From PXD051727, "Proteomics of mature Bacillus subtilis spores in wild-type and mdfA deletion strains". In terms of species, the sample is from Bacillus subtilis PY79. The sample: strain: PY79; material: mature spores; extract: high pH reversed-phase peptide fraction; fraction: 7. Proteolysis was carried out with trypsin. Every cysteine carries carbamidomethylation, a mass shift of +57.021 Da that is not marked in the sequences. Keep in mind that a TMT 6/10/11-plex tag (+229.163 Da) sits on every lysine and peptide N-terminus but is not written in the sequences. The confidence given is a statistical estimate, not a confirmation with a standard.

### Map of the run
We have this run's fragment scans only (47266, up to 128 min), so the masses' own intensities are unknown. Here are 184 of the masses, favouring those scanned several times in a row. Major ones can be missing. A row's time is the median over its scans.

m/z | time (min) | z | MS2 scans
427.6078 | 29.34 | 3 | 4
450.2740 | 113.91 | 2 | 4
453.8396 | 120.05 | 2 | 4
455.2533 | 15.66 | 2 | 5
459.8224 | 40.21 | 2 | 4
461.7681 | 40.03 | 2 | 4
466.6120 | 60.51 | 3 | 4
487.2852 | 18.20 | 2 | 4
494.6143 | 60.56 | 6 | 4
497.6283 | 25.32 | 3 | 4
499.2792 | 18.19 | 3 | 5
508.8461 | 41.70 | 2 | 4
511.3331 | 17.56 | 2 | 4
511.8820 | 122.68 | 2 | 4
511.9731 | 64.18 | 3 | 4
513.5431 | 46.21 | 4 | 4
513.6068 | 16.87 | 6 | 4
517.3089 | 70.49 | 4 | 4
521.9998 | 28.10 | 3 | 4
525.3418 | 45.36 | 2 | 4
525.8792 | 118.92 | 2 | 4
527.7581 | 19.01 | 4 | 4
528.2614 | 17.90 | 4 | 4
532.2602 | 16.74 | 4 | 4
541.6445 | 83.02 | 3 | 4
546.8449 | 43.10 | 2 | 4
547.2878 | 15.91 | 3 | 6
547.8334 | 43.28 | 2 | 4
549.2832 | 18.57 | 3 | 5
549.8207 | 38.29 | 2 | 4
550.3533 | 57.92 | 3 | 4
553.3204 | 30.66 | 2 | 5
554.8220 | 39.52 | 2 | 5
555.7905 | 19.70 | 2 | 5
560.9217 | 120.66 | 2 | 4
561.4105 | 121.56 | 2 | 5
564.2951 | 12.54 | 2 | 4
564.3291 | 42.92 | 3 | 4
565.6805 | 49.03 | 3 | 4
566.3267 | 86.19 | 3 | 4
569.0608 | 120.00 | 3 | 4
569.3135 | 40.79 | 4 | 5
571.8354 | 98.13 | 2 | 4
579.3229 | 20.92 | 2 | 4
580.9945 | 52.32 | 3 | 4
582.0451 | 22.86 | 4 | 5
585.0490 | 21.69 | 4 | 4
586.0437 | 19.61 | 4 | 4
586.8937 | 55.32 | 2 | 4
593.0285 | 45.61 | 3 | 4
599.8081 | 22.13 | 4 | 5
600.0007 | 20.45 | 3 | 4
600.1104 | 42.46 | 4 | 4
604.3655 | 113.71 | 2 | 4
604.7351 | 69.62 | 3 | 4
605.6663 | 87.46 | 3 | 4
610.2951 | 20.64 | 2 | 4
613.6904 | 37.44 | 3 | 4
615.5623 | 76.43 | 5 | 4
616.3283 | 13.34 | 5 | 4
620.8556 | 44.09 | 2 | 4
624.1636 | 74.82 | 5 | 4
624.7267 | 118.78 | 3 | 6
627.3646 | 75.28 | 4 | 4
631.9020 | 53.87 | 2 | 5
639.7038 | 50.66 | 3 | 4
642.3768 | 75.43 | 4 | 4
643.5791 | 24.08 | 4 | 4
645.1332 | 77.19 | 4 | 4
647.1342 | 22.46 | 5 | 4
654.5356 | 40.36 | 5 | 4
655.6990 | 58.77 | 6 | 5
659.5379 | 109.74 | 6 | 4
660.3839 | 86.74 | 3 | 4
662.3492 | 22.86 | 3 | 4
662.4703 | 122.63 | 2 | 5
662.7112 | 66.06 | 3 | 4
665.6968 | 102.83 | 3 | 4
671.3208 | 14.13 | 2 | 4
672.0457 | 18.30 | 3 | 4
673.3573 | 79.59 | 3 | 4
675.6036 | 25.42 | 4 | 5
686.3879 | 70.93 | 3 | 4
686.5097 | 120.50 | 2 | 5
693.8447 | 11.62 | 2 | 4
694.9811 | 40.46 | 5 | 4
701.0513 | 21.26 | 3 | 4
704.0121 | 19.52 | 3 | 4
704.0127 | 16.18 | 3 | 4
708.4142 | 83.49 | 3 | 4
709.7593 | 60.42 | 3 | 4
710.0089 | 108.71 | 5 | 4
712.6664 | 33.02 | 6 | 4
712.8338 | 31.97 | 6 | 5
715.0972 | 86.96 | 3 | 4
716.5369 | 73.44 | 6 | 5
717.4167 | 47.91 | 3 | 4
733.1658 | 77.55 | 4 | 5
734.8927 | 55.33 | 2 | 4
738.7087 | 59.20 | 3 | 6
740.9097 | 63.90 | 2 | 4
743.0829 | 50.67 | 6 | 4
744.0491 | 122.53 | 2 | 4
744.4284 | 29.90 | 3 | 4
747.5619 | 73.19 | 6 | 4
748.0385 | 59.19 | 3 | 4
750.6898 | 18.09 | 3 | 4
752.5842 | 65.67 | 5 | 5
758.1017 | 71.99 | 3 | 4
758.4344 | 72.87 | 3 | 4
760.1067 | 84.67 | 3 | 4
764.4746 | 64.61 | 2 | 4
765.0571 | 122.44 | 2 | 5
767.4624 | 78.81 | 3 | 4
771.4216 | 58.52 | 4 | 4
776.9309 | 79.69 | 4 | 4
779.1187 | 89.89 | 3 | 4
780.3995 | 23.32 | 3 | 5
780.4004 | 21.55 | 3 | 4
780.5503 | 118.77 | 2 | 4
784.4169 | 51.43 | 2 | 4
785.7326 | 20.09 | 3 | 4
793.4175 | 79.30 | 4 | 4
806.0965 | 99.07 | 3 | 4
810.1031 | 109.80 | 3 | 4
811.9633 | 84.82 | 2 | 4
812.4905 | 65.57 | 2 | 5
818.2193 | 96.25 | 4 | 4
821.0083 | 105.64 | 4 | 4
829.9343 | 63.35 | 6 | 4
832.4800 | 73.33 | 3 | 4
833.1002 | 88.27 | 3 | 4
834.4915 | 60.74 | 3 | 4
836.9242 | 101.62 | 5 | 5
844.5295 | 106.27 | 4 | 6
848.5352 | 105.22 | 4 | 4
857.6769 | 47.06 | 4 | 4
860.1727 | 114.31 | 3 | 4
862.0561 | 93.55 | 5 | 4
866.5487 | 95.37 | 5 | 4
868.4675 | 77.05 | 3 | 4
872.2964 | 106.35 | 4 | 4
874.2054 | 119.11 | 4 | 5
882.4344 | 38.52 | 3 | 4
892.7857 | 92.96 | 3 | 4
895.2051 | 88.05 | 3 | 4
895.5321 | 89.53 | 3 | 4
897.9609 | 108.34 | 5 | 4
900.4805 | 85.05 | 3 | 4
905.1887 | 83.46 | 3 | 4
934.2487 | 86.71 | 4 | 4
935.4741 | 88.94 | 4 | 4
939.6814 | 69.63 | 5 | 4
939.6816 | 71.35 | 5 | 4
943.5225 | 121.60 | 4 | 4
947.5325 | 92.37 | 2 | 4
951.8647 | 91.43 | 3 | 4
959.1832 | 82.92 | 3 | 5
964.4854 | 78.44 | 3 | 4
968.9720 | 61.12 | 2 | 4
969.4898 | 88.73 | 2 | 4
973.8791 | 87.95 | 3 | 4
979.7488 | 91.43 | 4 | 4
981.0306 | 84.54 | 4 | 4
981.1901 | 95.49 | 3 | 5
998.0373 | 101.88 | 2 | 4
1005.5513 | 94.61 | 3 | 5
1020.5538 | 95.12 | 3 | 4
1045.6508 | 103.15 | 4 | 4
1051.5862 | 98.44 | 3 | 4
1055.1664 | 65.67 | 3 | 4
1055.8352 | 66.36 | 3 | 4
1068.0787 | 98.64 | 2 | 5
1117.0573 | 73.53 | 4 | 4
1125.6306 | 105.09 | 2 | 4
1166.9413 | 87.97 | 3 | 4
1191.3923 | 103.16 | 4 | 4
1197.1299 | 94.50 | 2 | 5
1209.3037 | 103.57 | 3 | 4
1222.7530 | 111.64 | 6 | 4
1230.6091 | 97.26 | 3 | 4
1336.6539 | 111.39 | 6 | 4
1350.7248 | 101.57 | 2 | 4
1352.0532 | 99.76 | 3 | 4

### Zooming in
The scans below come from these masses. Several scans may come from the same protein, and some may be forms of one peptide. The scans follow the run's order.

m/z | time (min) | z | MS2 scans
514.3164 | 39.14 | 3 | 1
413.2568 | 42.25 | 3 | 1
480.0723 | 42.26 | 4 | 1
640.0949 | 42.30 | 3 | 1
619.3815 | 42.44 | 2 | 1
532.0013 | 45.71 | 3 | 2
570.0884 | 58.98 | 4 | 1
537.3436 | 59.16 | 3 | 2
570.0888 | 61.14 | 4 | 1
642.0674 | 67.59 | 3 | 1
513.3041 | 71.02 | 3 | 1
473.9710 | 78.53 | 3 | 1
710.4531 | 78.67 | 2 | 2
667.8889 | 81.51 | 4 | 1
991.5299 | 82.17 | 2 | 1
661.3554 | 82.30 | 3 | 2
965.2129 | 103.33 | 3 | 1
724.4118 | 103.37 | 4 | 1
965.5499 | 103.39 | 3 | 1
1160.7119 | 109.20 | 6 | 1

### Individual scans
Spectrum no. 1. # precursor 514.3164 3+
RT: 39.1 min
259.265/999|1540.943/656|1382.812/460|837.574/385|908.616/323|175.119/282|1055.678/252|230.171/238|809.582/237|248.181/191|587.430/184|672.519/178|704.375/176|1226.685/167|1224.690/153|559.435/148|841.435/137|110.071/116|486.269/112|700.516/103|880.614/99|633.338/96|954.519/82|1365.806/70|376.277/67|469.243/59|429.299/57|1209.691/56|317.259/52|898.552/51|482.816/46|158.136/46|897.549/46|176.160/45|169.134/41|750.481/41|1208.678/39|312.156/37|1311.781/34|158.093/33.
Best match: KIHAFPVDR
Match probability: 99%
Protein: 1-acyl-sn-glycerol-3-phosphate acyltransferase (plsC, O07584)
Peak labels: y1 (175.119), y4 (486.269), y5 (633.338), y6 (704.375), y7 (841.435), y8 (954.519), b1 (587.430), b2 (700.516), b3 (837.574), b4 (908.616), b5 (1055.678), y1-NH3 (158.093), y4-NH3 (469.243), a1 (559.435), a2 (672.519), a3 (809.582), a4 (880.614), p (1540.943), internal PVD (312.156), H immonium (110.071), cleaved tag (230.171)

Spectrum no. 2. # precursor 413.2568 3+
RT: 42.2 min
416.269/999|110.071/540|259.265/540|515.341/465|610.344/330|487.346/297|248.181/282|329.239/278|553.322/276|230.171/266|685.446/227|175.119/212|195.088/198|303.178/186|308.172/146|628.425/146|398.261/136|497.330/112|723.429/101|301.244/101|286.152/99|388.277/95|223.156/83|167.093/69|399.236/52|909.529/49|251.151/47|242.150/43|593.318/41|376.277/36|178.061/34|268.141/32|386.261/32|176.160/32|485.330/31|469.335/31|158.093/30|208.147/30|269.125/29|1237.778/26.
Best match: VSVLGHIQR
Match probability: 99%
Protein: ATP-dependent 6-phosphofructokinase (pfkA, O34529)
Peak labels: y1 (175.119), y2 (303.178), y4 (553.322), y5 (610.344), y6 (723.429), y8 (909.529), b1 (329.239), b2 (416.269), b3 (515.341), b4 (628.425), b5 (685.446), y1-NH3 (158.093), y2-NH3 (286.152), y3-NH3 (399.236), y5-NH3 (593.318), b2-H2O (398.261), b3-H2O (497.330), a1 (301.244), a2 (388.277), a3 (487.346), internal GH-CO (167.093), internal GH (195.088), internal HI-CO (223.156), internal IQ (242.150), internal HI (251.151), internal LGH (308.172), H immonium (110.071), cleaved tag (230.171)

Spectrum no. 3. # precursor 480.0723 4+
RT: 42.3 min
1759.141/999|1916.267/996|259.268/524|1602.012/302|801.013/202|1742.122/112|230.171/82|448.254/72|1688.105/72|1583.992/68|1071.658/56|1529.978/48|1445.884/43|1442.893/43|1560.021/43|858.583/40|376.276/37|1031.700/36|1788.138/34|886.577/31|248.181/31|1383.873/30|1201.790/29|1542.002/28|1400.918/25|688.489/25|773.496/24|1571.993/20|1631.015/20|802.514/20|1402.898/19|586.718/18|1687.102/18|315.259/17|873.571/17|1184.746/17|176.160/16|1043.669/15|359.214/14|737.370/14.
Best match: EKGIANLKK
Match probability: 90%
Protein: ATP-dependent 6-phosphofructokinase (pfkA, O34529)
Peak labels: y1 (376.276), y5 (1031.700), b1 (359.214), b3 (773.496), b4 (886.577), b6 (1071.658), b7 (1184.746), b8 (1542.002), a4 (858.583), a6 (1043.669), cleaved tag (230.171)

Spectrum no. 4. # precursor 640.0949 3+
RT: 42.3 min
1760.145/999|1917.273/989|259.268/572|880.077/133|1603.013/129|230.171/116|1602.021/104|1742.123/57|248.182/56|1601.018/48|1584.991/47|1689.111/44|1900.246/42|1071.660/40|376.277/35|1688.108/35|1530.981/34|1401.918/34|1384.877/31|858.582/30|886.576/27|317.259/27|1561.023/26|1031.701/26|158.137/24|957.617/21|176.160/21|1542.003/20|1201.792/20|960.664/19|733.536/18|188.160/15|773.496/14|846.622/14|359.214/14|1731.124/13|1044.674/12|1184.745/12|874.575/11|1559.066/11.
Best match: EKGIANLKK via the M+1 peak
Match probability: 90%
Protein: ATP-dependent 6-phosphofructokinase (pfkA, O34529)
Peak labels: y1 (376.277), y2 (733.536), y3 (846.622), y4 (960.664), y5 (1031.701), y8 (1559.066), b1 (359.214), b3 (773.496), b4 (886.576), b5 (957.617), b6 (1071.660), b7 (1184.745), b8 (1542.003), a4 (858.582), p (1917.273), cleaved tag (230.171)

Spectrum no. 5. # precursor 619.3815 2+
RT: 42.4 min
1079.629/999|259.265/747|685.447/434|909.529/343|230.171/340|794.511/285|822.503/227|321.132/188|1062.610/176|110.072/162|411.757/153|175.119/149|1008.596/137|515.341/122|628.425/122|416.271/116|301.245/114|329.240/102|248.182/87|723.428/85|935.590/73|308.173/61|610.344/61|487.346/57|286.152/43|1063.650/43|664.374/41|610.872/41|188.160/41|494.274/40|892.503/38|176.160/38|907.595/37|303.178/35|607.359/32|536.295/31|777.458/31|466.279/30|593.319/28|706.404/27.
Same neutral mass as scan 2, in a different charge state and at about the same time. The peaks in common include that scan's b3, b4, b5, y1, y2, y5, y6 and y8.
Best match: VSVLGHIQR
Match probability: 99%
Protein: ATP-dependent 6-phosphofructokinase (pfkA, O34529)
Peak labels: y1 (175.119), y2 (303.178), y5 (610.344), y6 (723.428), y8 (909.529), b1 (329.240), b2 (416.271), b3 (515.341), b4 (628.425), b5 (685.447), b6 (822.503), b6++ (411.757), b7 (935.590), b8 (1063.650), y2-NH3 (286.152), y4-NH3 (536.295), y5-NH3 (593.319), y6-NH3 (706.404), y8-NH3 (892.503), a1 (301.245), a3 (487.346), a6 (794.511), a7 (907.595), p-NH3++ (610.872), internal LGH (308.173), H immonium (110.072), cleaved tag (230.171)

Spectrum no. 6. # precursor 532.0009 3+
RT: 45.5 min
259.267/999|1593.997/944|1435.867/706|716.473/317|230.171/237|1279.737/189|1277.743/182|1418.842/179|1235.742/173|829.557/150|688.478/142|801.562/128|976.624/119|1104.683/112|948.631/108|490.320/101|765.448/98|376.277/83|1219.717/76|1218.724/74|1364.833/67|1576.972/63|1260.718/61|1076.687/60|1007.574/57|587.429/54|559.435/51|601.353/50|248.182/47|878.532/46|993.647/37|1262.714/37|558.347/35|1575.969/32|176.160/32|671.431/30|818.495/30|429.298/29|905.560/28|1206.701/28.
Best match: KELFQNK
Match probability: 99%
Protein: 1-acyl-sn-glycerol-3-phosphate acyltransferase (plsC, O07584)
Peak labels: y1 (376.277), y2 (490.320), y4 (765.448), y5 (878.532), y6 (1007.574), b1 (587.429), b2 (716.473), b3 (829.557), b4 (976.624), b5 (1104.683), b6 (1218.724), y3-NH3 (601.353), a1 (559.435), a2 (688.478), a3 (801.562), a4 (948.631), a5 (1076.687), p (1593.997), cleaved tag (230.171), b6 isotope (1219.717)

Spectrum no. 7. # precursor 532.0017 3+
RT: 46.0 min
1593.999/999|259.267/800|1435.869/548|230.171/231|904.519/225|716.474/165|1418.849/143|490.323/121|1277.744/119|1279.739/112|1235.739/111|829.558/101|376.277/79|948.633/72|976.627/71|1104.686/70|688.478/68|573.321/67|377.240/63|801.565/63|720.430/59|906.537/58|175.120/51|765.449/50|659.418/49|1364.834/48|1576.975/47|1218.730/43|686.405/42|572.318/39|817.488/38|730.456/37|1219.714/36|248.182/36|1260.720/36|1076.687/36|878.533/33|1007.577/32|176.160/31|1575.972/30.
Same precursor as scan 6. The peaks in common include that scan's b4, b5, b6, y1, y2, y4, y5 and y6.
Best match: KELFQNK
Match probability: 99%
Protein: 1-acyl-sn-glycerol-3-phosphate acyltransferase (plsC, O07584)
Peak labels: y1 (376.277), y2 (490.323), y4 (765.449), y5 (878.533), y6 (1007.577), b2 (716.474), b3 (829.558), b4 (976.627), b5 (1104.686), b6 (1218.730), a2 (688.478), a3 (801.565), a4 (948.633), a5 (1076.687), p (1593.999), cleaved tag (230.171)

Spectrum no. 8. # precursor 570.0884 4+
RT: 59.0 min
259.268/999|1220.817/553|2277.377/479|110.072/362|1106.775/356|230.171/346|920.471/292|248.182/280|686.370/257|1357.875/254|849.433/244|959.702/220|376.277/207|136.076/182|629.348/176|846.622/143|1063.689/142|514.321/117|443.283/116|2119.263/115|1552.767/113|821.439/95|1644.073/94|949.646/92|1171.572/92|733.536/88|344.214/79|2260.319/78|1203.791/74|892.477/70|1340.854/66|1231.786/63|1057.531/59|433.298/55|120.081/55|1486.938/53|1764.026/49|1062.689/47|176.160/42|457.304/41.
Best match: NVADGYAHNFLIKK
Match probability: 99%
Protein: Large ribosomal subunit protein bL9 (rplI, P37437)
Peak labels: y1 (376.277), y2 (733.536), y3 (846.622), y4 (959.702), y5 (1106.775), y6 (1220.817), y7 (1357.875), y11 (1764.026), b1 (344.214), b2 (443.283), b3 (514.321), b4 (629.348), b5 (686.370), b6 (849.433), b7 (920.471), b8 (1057.531), b9 (1171.572), y6-NH3 (1203.791), y7-NH3 (1340.854), a6 (821.439), a7 (892.477), H immonium (110.072), F immonium (120.081), Y immonium (136.076), cleaved tag (230.171)

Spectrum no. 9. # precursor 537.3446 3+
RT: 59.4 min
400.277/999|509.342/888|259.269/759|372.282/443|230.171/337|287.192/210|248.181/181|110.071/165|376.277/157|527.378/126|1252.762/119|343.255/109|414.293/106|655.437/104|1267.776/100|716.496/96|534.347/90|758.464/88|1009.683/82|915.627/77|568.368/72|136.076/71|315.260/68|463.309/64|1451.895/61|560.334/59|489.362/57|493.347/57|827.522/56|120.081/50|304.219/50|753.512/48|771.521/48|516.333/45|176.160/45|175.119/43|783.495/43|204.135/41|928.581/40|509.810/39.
Best match: no confident match

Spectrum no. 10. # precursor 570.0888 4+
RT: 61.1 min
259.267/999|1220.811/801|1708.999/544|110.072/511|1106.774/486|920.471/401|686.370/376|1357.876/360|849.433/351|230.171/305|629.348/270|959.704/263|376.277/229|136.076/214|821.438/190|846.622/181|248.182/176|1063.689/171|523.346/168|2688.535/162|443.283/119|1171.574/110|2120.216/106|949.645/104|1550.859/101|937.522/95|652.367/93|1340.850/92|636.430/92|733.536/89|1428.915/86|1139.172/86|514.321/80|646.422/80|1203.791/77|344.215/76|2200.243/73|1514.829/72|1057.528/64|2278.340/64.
The same precursor as scan 8, but 2 min later. The peaks in common include scan 8's b9, y1, y2, y3, y4, y5, y6 and y7.
Best match: NVADGYAHNFLIKK
Match probability: 99%
Protein: Large ribosomal subunit protein bL9 (rplI, P37437)
Peak labels: y1 (376.277), y2 (733.536), y3 (846.622), y4 (959.704), y5 (1106.774), y6 (1220.811), y7 (1357.876), y8 (1428.915), b1 (344.215), b2 (443.283), b3 (514.321), b4 (629.348), b5 (686.370), b6 (849.433), b7 (920.471), b8 (1057.528), b9 (1171.574), y6-NH3 (1203.791), y7-NH3 (1340.850), a6 (821.438), p++ (1139.172), H immonium (110.072), Y immonium (136.076), cleaved tag (230.171)

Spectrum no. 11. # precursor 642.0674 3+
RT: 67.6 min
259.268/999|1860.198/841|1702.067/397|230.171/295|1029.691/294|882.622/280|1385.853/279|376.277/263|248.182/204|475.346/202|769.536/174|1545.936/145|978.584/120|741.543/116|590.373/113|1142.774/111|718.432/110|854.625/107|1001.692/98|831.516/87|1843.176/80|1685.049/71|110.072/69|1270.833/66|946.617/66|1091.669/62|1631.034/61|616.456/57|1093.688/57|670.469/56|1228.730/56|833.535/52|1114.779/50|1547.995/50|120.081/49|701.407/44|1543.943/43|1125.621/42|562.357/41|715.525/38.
Best match: M(ox)KVIFLQDVK
Match probability: 99%
Protein: Large ribosomal subunit protein bL9 (rplI, P37437)
Peak labels: y1 (376.277), y2 (475.346), y3 (590.373), y4 (718.432), y5 (831.516), y6 (978.584), y7 (1091.669), y9 (1547.995), b3 (833.535), b4 (946.617), b5 (1093.688), y4-NH3 (701.407), b2-CH4SO (670.469), b3-CH4SO (769.536), b4-CH4SO (882.622), b5-CH4SO (1029.691), b6-CH4SO (1142.774), b7-CH4SO (1270.833), b8-CH4SO (1385.853), F immonium (120.081), cleaved tag (230.171)

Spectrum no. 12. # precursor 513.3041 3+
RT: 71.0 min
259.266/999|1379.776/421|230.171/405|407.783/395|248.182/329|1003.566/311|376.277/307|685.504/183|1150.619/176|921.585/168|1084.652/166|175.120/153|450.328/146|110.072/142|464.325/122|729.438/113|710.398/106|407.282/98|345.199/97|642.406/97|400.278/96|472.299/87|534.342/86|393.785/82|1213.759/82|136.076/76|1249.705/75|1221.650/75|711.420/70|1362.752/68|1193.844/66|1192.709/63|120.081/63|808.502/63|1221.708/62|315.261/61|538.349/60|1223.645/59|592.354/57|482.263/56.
Best match: LELGSVGDIIHR
Match probability: 90%
Protein: ATP-dependent 6-phosphofructokinase (pfkA, O34529)
Peak labels: y1 (175.120), y4 (538.349), y6 (710.398), b2 (472.299), b4 (642.406), b5 (729.438), a1 (315.261), H immonium (110.072), cleaved tag (230.171)

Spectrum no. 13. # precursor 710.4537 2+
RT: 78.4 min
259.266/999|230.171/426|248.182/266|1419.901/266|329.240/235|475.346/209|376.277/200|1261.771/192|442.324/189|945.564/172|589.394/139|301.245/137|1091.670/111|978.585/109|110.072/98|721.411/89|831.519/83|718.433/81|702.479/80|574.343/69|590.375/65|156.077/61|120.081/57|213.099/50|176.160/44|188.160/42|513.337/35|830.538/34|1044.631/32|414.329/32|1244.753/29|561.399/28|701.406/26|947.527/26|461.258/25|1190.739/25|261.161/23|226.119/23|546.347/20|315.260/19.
Against scan 11, the neutral mass is about 504.29 Da lighter. Shared peaks include scan 11's y1, y2, y3, y4, y5, y6 and y7. Shifted by that mass: that scan's b3 to 329.240 (b1 here), b4 to 442.324 (b2 here), b5 to 589.394 (b3 here).
Best match: VIFLQDVK
Match probability: 99%
Protein: Large ribosomal subunit protein bL9 (rplI, P37437)
Peak labels: y1 (376.277), y2 (475.346), y3 (590.375), y4 (718.433), y5 (831.519), y6 (978.585), y7 (1091.670), b1 (329.240), b2 (442.324), b3 (589.394), b4 (702.479), b5 (830.538), b6 (945.564), b7 (1044.631), y4-NH3 (701.406), a1 (301.245), a2 (414.329), a3 (561.399), p (1419.901), internal IF (261.161), F immonium (120.081), cleaved tag (230.171)

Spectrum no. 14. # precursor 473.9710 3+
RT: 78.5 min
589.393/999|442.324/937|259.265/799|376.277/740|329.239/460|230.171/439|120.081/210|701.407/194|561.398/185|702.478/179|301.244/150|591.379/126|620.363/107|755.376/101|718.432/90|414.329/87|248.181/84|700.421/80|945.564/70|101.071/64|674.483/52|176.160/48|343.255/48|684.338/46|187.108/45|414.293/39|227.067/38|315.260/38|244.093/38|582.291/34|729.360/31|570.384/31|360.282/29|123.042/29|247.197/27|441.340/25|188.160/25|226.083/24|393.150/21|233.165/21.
Same neutral mass as scan 13, in a different charge state and at about the same time. Recurring here: that scan's b1, b2, b3, b4, b6, y1 and y4.
Best match: VIFLQDVK
Match probability: 98%
Protein: Large ribosomal subunit protein bL9 (rplI, P37437)
Peak labels: y1 (376.277), y4 (718.432), b1 (329.239), b2 (442.324), b3 (589.393), b4 (702.478), b6 (945.564), y4-H2O (700.421), y4-NH3 (701.407), a1 (301.244), a2 (414.329), a3 (561.398), a4 (674.483), internal QD (244.093), Q immonium (101.071), F immonium (120.081), cleaved tag (230.171)

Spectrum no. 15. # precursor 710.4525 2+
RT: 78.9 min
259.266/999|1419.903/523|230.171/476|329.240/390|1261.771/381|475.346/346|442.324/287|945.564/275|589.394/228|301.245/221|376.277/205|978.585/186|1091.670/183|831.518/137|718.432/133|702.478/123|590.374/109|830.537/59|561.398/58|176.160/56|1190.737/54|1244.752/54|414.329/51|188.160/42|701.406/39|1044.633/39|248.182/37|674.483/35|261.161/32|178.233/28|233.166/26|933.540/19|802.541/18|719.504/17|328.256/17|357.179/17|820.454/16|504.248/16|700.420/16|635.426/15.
The same neutral mass as scan 14, in a different charge state and at about the same time. Shared peaks include scan 14's b1, b2, b3, b4, b6, y1 and y4.
Best match: VIFLQDVK
Match probability: 99%
Protein: Large ribosomal subunit protein bL9 (rplI, P37437)
Peak labels: y1 (376.277), y2 (475.346), y3 (590.374), y4 (718.432), y5 (831.518), y6 (978.585), y7 (1091.670), b1 (329.240), b2 (442.324), b3 (589.394), b4 (702.478), b5 (830.537), b6 (945.564), b7 (1044.633), y4-H2O (700.420), y4-NH3 (701.406), a1 (301.245), a2 (414.329), a3 (561.398), a4 (674.483), a5 (802.541), p (1419.903), internal IF-CO (233.166), internal IF (261.161), internal LQD (357.179), internal FLQD (504.248), cleaved tag (230.171)

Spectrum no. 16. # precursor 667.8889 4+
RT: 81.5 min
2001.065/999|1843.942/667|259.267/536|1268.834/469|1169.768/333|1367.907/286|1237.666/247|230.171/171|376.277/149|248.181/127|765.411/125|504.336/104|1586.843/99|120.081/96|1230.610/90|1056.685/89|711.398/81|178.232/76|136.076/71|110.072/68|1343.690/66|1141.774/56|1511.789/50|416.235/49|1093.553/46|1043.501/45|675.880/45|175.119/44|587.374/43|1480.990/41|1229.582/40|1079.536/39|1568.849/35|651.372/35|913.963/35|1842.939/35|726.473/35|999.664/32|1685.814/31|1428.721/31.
Best match: KLGIEGLVVIGGDGSYM(ox)GAK via the M+1 peak
Match probability: 90%
Protein: ATP-dependent 6-phosphofructokinase (pfkA, O34529)
Peak labels: y1 (376.277), y3 (504.336), y4 (651.372), b5 (999.664), b6 (1056.685), b7 (1169.768), b8 (1268.834), b9 (1367.907), b10 (1480.990), y4-CH4SO (587.374), a7 (1141.774), Y immonium (136.076), cleaved tag (230.171)

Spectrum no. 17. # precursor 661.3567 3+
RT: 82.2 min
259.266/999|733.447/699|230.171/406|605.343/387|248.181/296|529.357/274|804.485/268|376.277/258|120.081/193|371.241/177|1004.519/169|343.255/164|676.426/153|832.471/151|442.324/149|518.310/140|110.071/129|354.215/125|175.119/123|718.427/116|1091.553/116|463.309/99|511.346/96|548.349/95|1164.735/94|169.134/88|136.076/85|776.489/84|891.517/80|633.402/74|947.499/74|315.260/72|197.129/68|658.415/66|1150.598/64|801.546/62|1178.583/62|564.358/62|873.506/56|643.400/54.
Best match: IVSFGASSGDNLSFPVR
Match probability: 99%
Protein: Uncharacterized zinc-type alcohol dehydrogenase-like protein YogA (yogA, O35017)
Peak labels: y1 (175.119), y3 (371.241), y4 (518.310), y5 (605.343), y6 (718.427), y7 (832.471), y8 (947.499), y9 (1004.519), y10 (1091.553), y11 (1178.583), b1 (343.255), b2 (442.324), b3 (529.357), b4 (676.426), b5 (733.447), b6 (804.485), b7 (891.517), b10 (1150.598), y3-NH3 (354.215), b3-H2O (511.346), b4-H2O (658.415), b7-H2O (873.506), a1 (315.260), a6 (776.489), internal PV-CO (169.134), internal PV (197.129), F immonium (120.081), cleaved tag (230.171)

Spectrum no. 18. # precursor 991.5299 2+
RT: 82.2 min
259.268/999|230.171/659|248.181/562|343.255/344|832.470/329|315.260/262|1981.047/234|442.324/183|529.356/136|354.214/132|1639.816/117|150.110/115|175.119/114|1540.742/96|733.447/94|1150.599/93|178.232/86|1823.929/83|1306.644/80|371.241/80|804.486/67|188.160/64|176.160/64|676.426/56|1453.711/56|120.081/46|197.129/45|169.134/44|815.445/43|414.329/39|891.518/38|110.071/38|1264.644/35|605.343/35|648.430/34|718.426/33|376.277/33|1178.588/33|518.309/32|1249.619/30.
Same neutral mass as scan 17, at another charge and at about the same time. The peaks in common include scan 17's b10, y1, y3, y4, y5, y6, y7 and y11.
Best match: IVSFGASSGDNLSFPVR
Match probability: 99%
Protein: Uncharacterized zinc-type alcohol dehydrogenase-like protein YogA (yogA, O35017)
Peak labels: y1 (175.119), y3 (371.241), y4 (518.309), y5 (605.343), y6 (718.426), y7 (832.470), y11 (1178.588), y12 (1249.619), y13 (1306.644), y14 (1453.711), y15 (1540.742), y16 (1639.816), b1 (343.255), b2 (442.324), b3 (529.356), b4 (676.426), b5 (733.447), b6 (804.486), b7 (891.518), b10 (1150.599), b11 (1264.644), y3-NH3 (354.214), y7-NH3 (815.445), a1 (315.260), a2 (414.329), a4 (648.430), internal PV-CO (169.134), internal PV (197.129), F immonium (120.081), cleaved tag (230.171)

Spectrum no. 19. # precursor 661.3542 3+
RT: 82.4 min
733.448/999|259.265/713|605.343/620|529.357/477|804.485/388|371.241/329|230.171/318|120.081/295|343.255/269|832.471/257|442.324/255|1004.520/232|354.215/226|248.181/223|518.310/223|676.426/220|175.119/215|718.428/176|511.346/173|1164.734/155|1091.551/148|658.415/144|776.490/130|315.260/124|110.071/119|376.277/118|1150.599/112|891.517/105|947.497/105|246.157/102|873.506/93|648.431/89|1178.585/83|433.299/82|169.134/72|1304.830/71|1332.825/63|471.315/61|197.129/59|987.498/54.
Same neutral mass as scan 18, at another charge and at about the same time. Recurring here: that scan's b10, y1, y3, y4, y5, y6, y7 and y11.
Best match: IVSFGASSGDNLSFPVR
Match probability: 99%
Protein: Uncharacterized zinc-type alcohol dehydrogenase-like protein YogA (yogA, O35017)
Peak labels: y1 (175.119), y3 (371.241), y4 (518.310), y5 (605.343), y6 (718.428), y7 (832.471), y8 (947.497), y9 (1004.520), y10 (1091.551), y11 (1178.585), b1 (343.255), b2 (442.324), b3 (529.357), b4 (676.426), b5 (733.448), b6 (804.485), b7 (891.517), b10 (1150.599), y3-NH3 (354.215), y9-NH3 (987.498), b3-H2O (511.346), b4-H2O (658.415), b7-H2O (873.506), a1 (315.260), a4 (648.431), a6 (776.490), internal PV-CO (169.134), internal PV (197.129), F immonium (120.081), cleaved tag (230.171)

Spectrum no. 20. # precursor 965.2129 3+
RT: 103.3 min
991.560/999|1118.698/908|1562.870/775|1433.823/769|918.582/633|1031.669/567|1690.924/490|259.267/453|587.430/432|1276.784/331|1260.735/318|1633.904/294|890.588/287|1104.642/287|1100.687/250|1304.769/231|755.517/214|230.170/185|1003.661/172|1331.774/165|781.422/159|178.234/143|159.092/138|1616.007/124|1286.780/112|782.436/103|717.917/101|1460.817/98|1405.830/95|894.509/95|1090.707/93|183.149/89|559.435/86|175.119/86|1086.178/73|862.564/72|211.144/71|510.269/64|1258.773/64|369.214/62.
Best match: KPAYLSWEEAGVLPLSALTAYR
Match probability: 99%
Protein: Uncharacterized zinc-type alcohol dehydrogenase-like protein YogA (yogA, O35017)
Peak labels: y1 (175.119), y4 (510.269), y7 (781.422), y8 (894.509), y9 (991.560), y10 (1104.642), y12 (1260.735), y13 (1331.774), y14 (1460.817), b1 (587.430), b3 (755.517), b4 (918.582), b5 (1031.669), b6 (1118.698), b7 (1304.769), b8 (1433.823), b9 (1562.870), b10 (1633.904), b11 (1690.924), b6-H2O (1100.687), b7-H2O (1286.780), a1 (559.435), a4 (890.588), a6 (1090.707), a7 (1276.784), a8 (1405.830), internal LP-CO (183.149), internal LP (211.144), internal PLSA (369.214), W immonium (159.092), cleaved tag (230.170)

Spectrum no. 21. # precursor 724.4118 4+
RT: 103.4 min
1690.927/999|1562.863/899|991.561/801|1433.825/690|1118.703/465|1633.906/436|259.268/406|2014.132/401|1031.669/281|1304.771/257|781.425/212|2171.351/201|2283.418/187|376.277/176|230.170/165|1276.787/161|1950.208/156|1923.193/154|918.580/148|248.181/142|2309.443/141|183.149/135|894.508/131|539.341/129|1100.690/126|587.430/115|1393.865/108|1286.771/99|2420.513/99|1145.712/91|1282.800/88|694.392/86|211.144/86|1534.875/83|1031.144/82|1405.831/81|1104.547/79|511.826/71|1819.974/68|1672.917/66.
Best match: KPAYLSWEEAGVLPLSALTAYR via the M+1 peak
Match probability: 99%
Protein: Uncharacterized zinc-type alcohol dehydrogenase-like protein YogA (yogA, O35017)
Peak labels: y6 (694.392), y7 (781.425), y8 (894.508), y9 (991.561), b1 (587.430), b4 (918.580), b5 (1031.669), b6 (1118.703), b7 (1304.771), b8 (1433.825), b9 (1562.863), b10 (1633.906), b11 (1690.927), b6-H2O (1100.690), b7-H2O (1286.771), b11-H2O (1672.917), a7 (1276.787), a8 (1405.831), a9 (1534.875), internal LP-CO (183.149), internal LP (211.144), cleaved tag (230.170)

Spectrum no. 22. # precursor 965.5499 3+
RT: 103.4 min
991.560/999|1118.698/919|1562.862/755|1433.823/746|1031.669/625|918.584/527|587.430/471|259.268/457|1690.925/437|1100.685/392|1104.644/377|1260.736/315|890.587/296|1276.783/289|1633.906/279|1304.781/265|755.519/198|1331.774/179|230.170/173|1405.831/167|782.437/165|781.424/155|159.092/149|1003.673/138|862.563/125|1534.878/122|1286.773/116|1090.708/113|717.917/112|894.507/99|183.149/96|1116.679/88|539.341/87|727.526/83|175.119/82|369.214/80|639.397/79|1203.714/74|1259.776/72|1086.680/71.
Best match: KPAYLSWEEAGVLPLSALTAYR via the M+1 peak
Match probability: 99%
Protein: Uncharacterized zinc-type alcohol dehydrogenase-like protein YogA (yogA, O35017)
Peak labels: y1 (175.119), y7 (781.424), y8 (894.507), y9 (991.560), y10 (1104.644), y11 (1203.714), y12 (1260.736), y13 (1331.774), b1 (587.430), b3 (755.519), b4 (918.584), b5 (1031.669), b6 (1118.698), b7 (1304.781), b8 (1433.823), b9 (1562.862), b10 (1633.906), b11 (1690.925), b6-H2O (1100.685), b7-H2O (1286.773), a3 (727.526), a4 (890.587), a5 (1003.673), a6 (1090.708), a7 (1276.783), a8 (1405.831), a9 (1534.878), internal PLSA (369.214), W immonium (159.092), cleaved tag (230.170)

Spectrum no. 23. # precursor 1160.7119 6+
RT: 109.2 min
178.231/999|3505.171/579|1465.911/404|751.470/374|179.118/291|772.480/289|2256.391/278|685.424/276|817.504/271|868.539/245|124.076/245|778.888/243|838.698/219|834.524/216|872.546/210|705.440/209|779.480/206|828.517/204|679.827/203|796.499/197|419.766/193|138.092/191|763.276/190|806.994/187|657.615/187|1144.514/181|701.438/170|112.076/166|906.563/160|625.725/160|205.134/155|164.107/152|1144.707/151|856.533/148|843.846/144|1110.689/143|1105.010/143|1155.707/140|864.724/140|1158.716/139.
Best match: not identified

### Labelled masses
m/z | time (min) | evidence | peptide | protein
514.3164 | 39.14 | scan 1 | KIHAFPVDR | plsC
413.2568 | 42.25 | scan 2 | VSVLGHIQR | pfkA
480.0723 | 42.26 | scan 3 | EKGIANLKK | pfkA
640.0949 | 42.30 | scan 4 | EKGIANLKK via the M+1 peak | pfkA
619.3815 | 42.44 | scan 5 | VSVLGHIQR | pfkA
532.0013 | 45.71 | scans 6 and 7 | KELFQNK | plsC
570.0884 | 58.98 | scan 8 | NVADGYAHNFLIKK | rplI
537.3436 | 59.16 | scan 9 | unassigned | -
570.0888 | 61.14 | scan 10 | NVADGYAHNFLIKK | rplI
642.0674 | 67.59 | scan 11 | M(ox)KVIFLQDVK | rplI
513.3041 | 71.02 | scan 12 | LELGSVGDIIHR | pfkA
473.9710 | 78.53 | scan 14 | VIFLQDVK | rplI
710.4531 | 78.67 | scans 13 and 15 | VIFLQDVK | rplI
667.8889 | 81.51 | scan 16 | KLGIEGLVVIGGDGSYM(ox)GAK via the M+1 peak | pfkA
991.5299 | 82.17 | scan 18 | IVSFGASSGDNLSFPVR | yogA
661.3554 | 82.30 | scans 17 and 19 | IVSFGASSGDNLSFPVR | yogA
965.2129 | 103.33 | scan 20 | KPAYLSWEEAGVLPLSALTAYR | yogA
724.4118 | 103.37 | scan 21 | KPAYLSWEEAGVLPLSALTAYR via the M+1 peak | yogA
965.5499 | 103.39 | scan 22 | KPAYLSWEEAGVLPLSALTAYR via the M+1 peak | yogA
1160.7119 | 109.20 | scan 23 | unassigned | -

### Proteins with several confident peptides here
- Scans 1, 6 and 7: 2 peptides of 1-acyl-sn-glycerol-3-phosphate acyltransferase (plsC, O07584). These scans cover residues 63-69 and 77-85 of its 199 residues.
- Scans 2, 3, 4, 5, 12 and 16: 4 peptides of ATP-dependent 6-phosphofructokinase (pfkA, O34529). These scans cover residues 52-63, 83-110 and 244-252 of its 319 residues.
- Scans 8, 10, 11, 13, 14 and 15: 3 peptides of Large ribosomal subunit protein bL9 (rplI, P37437). These scans cover residues 1-10 and 20-33 of its 149 residues.
- Scans 17, 18, 19, 20, 21 and 22: 2 peptides of Uncharacterized zinc-type alcohol dehydrogenase-like protein YogA (yogA, O35017). These scans cover residues 126-147 and 247-263 of its 329 residues.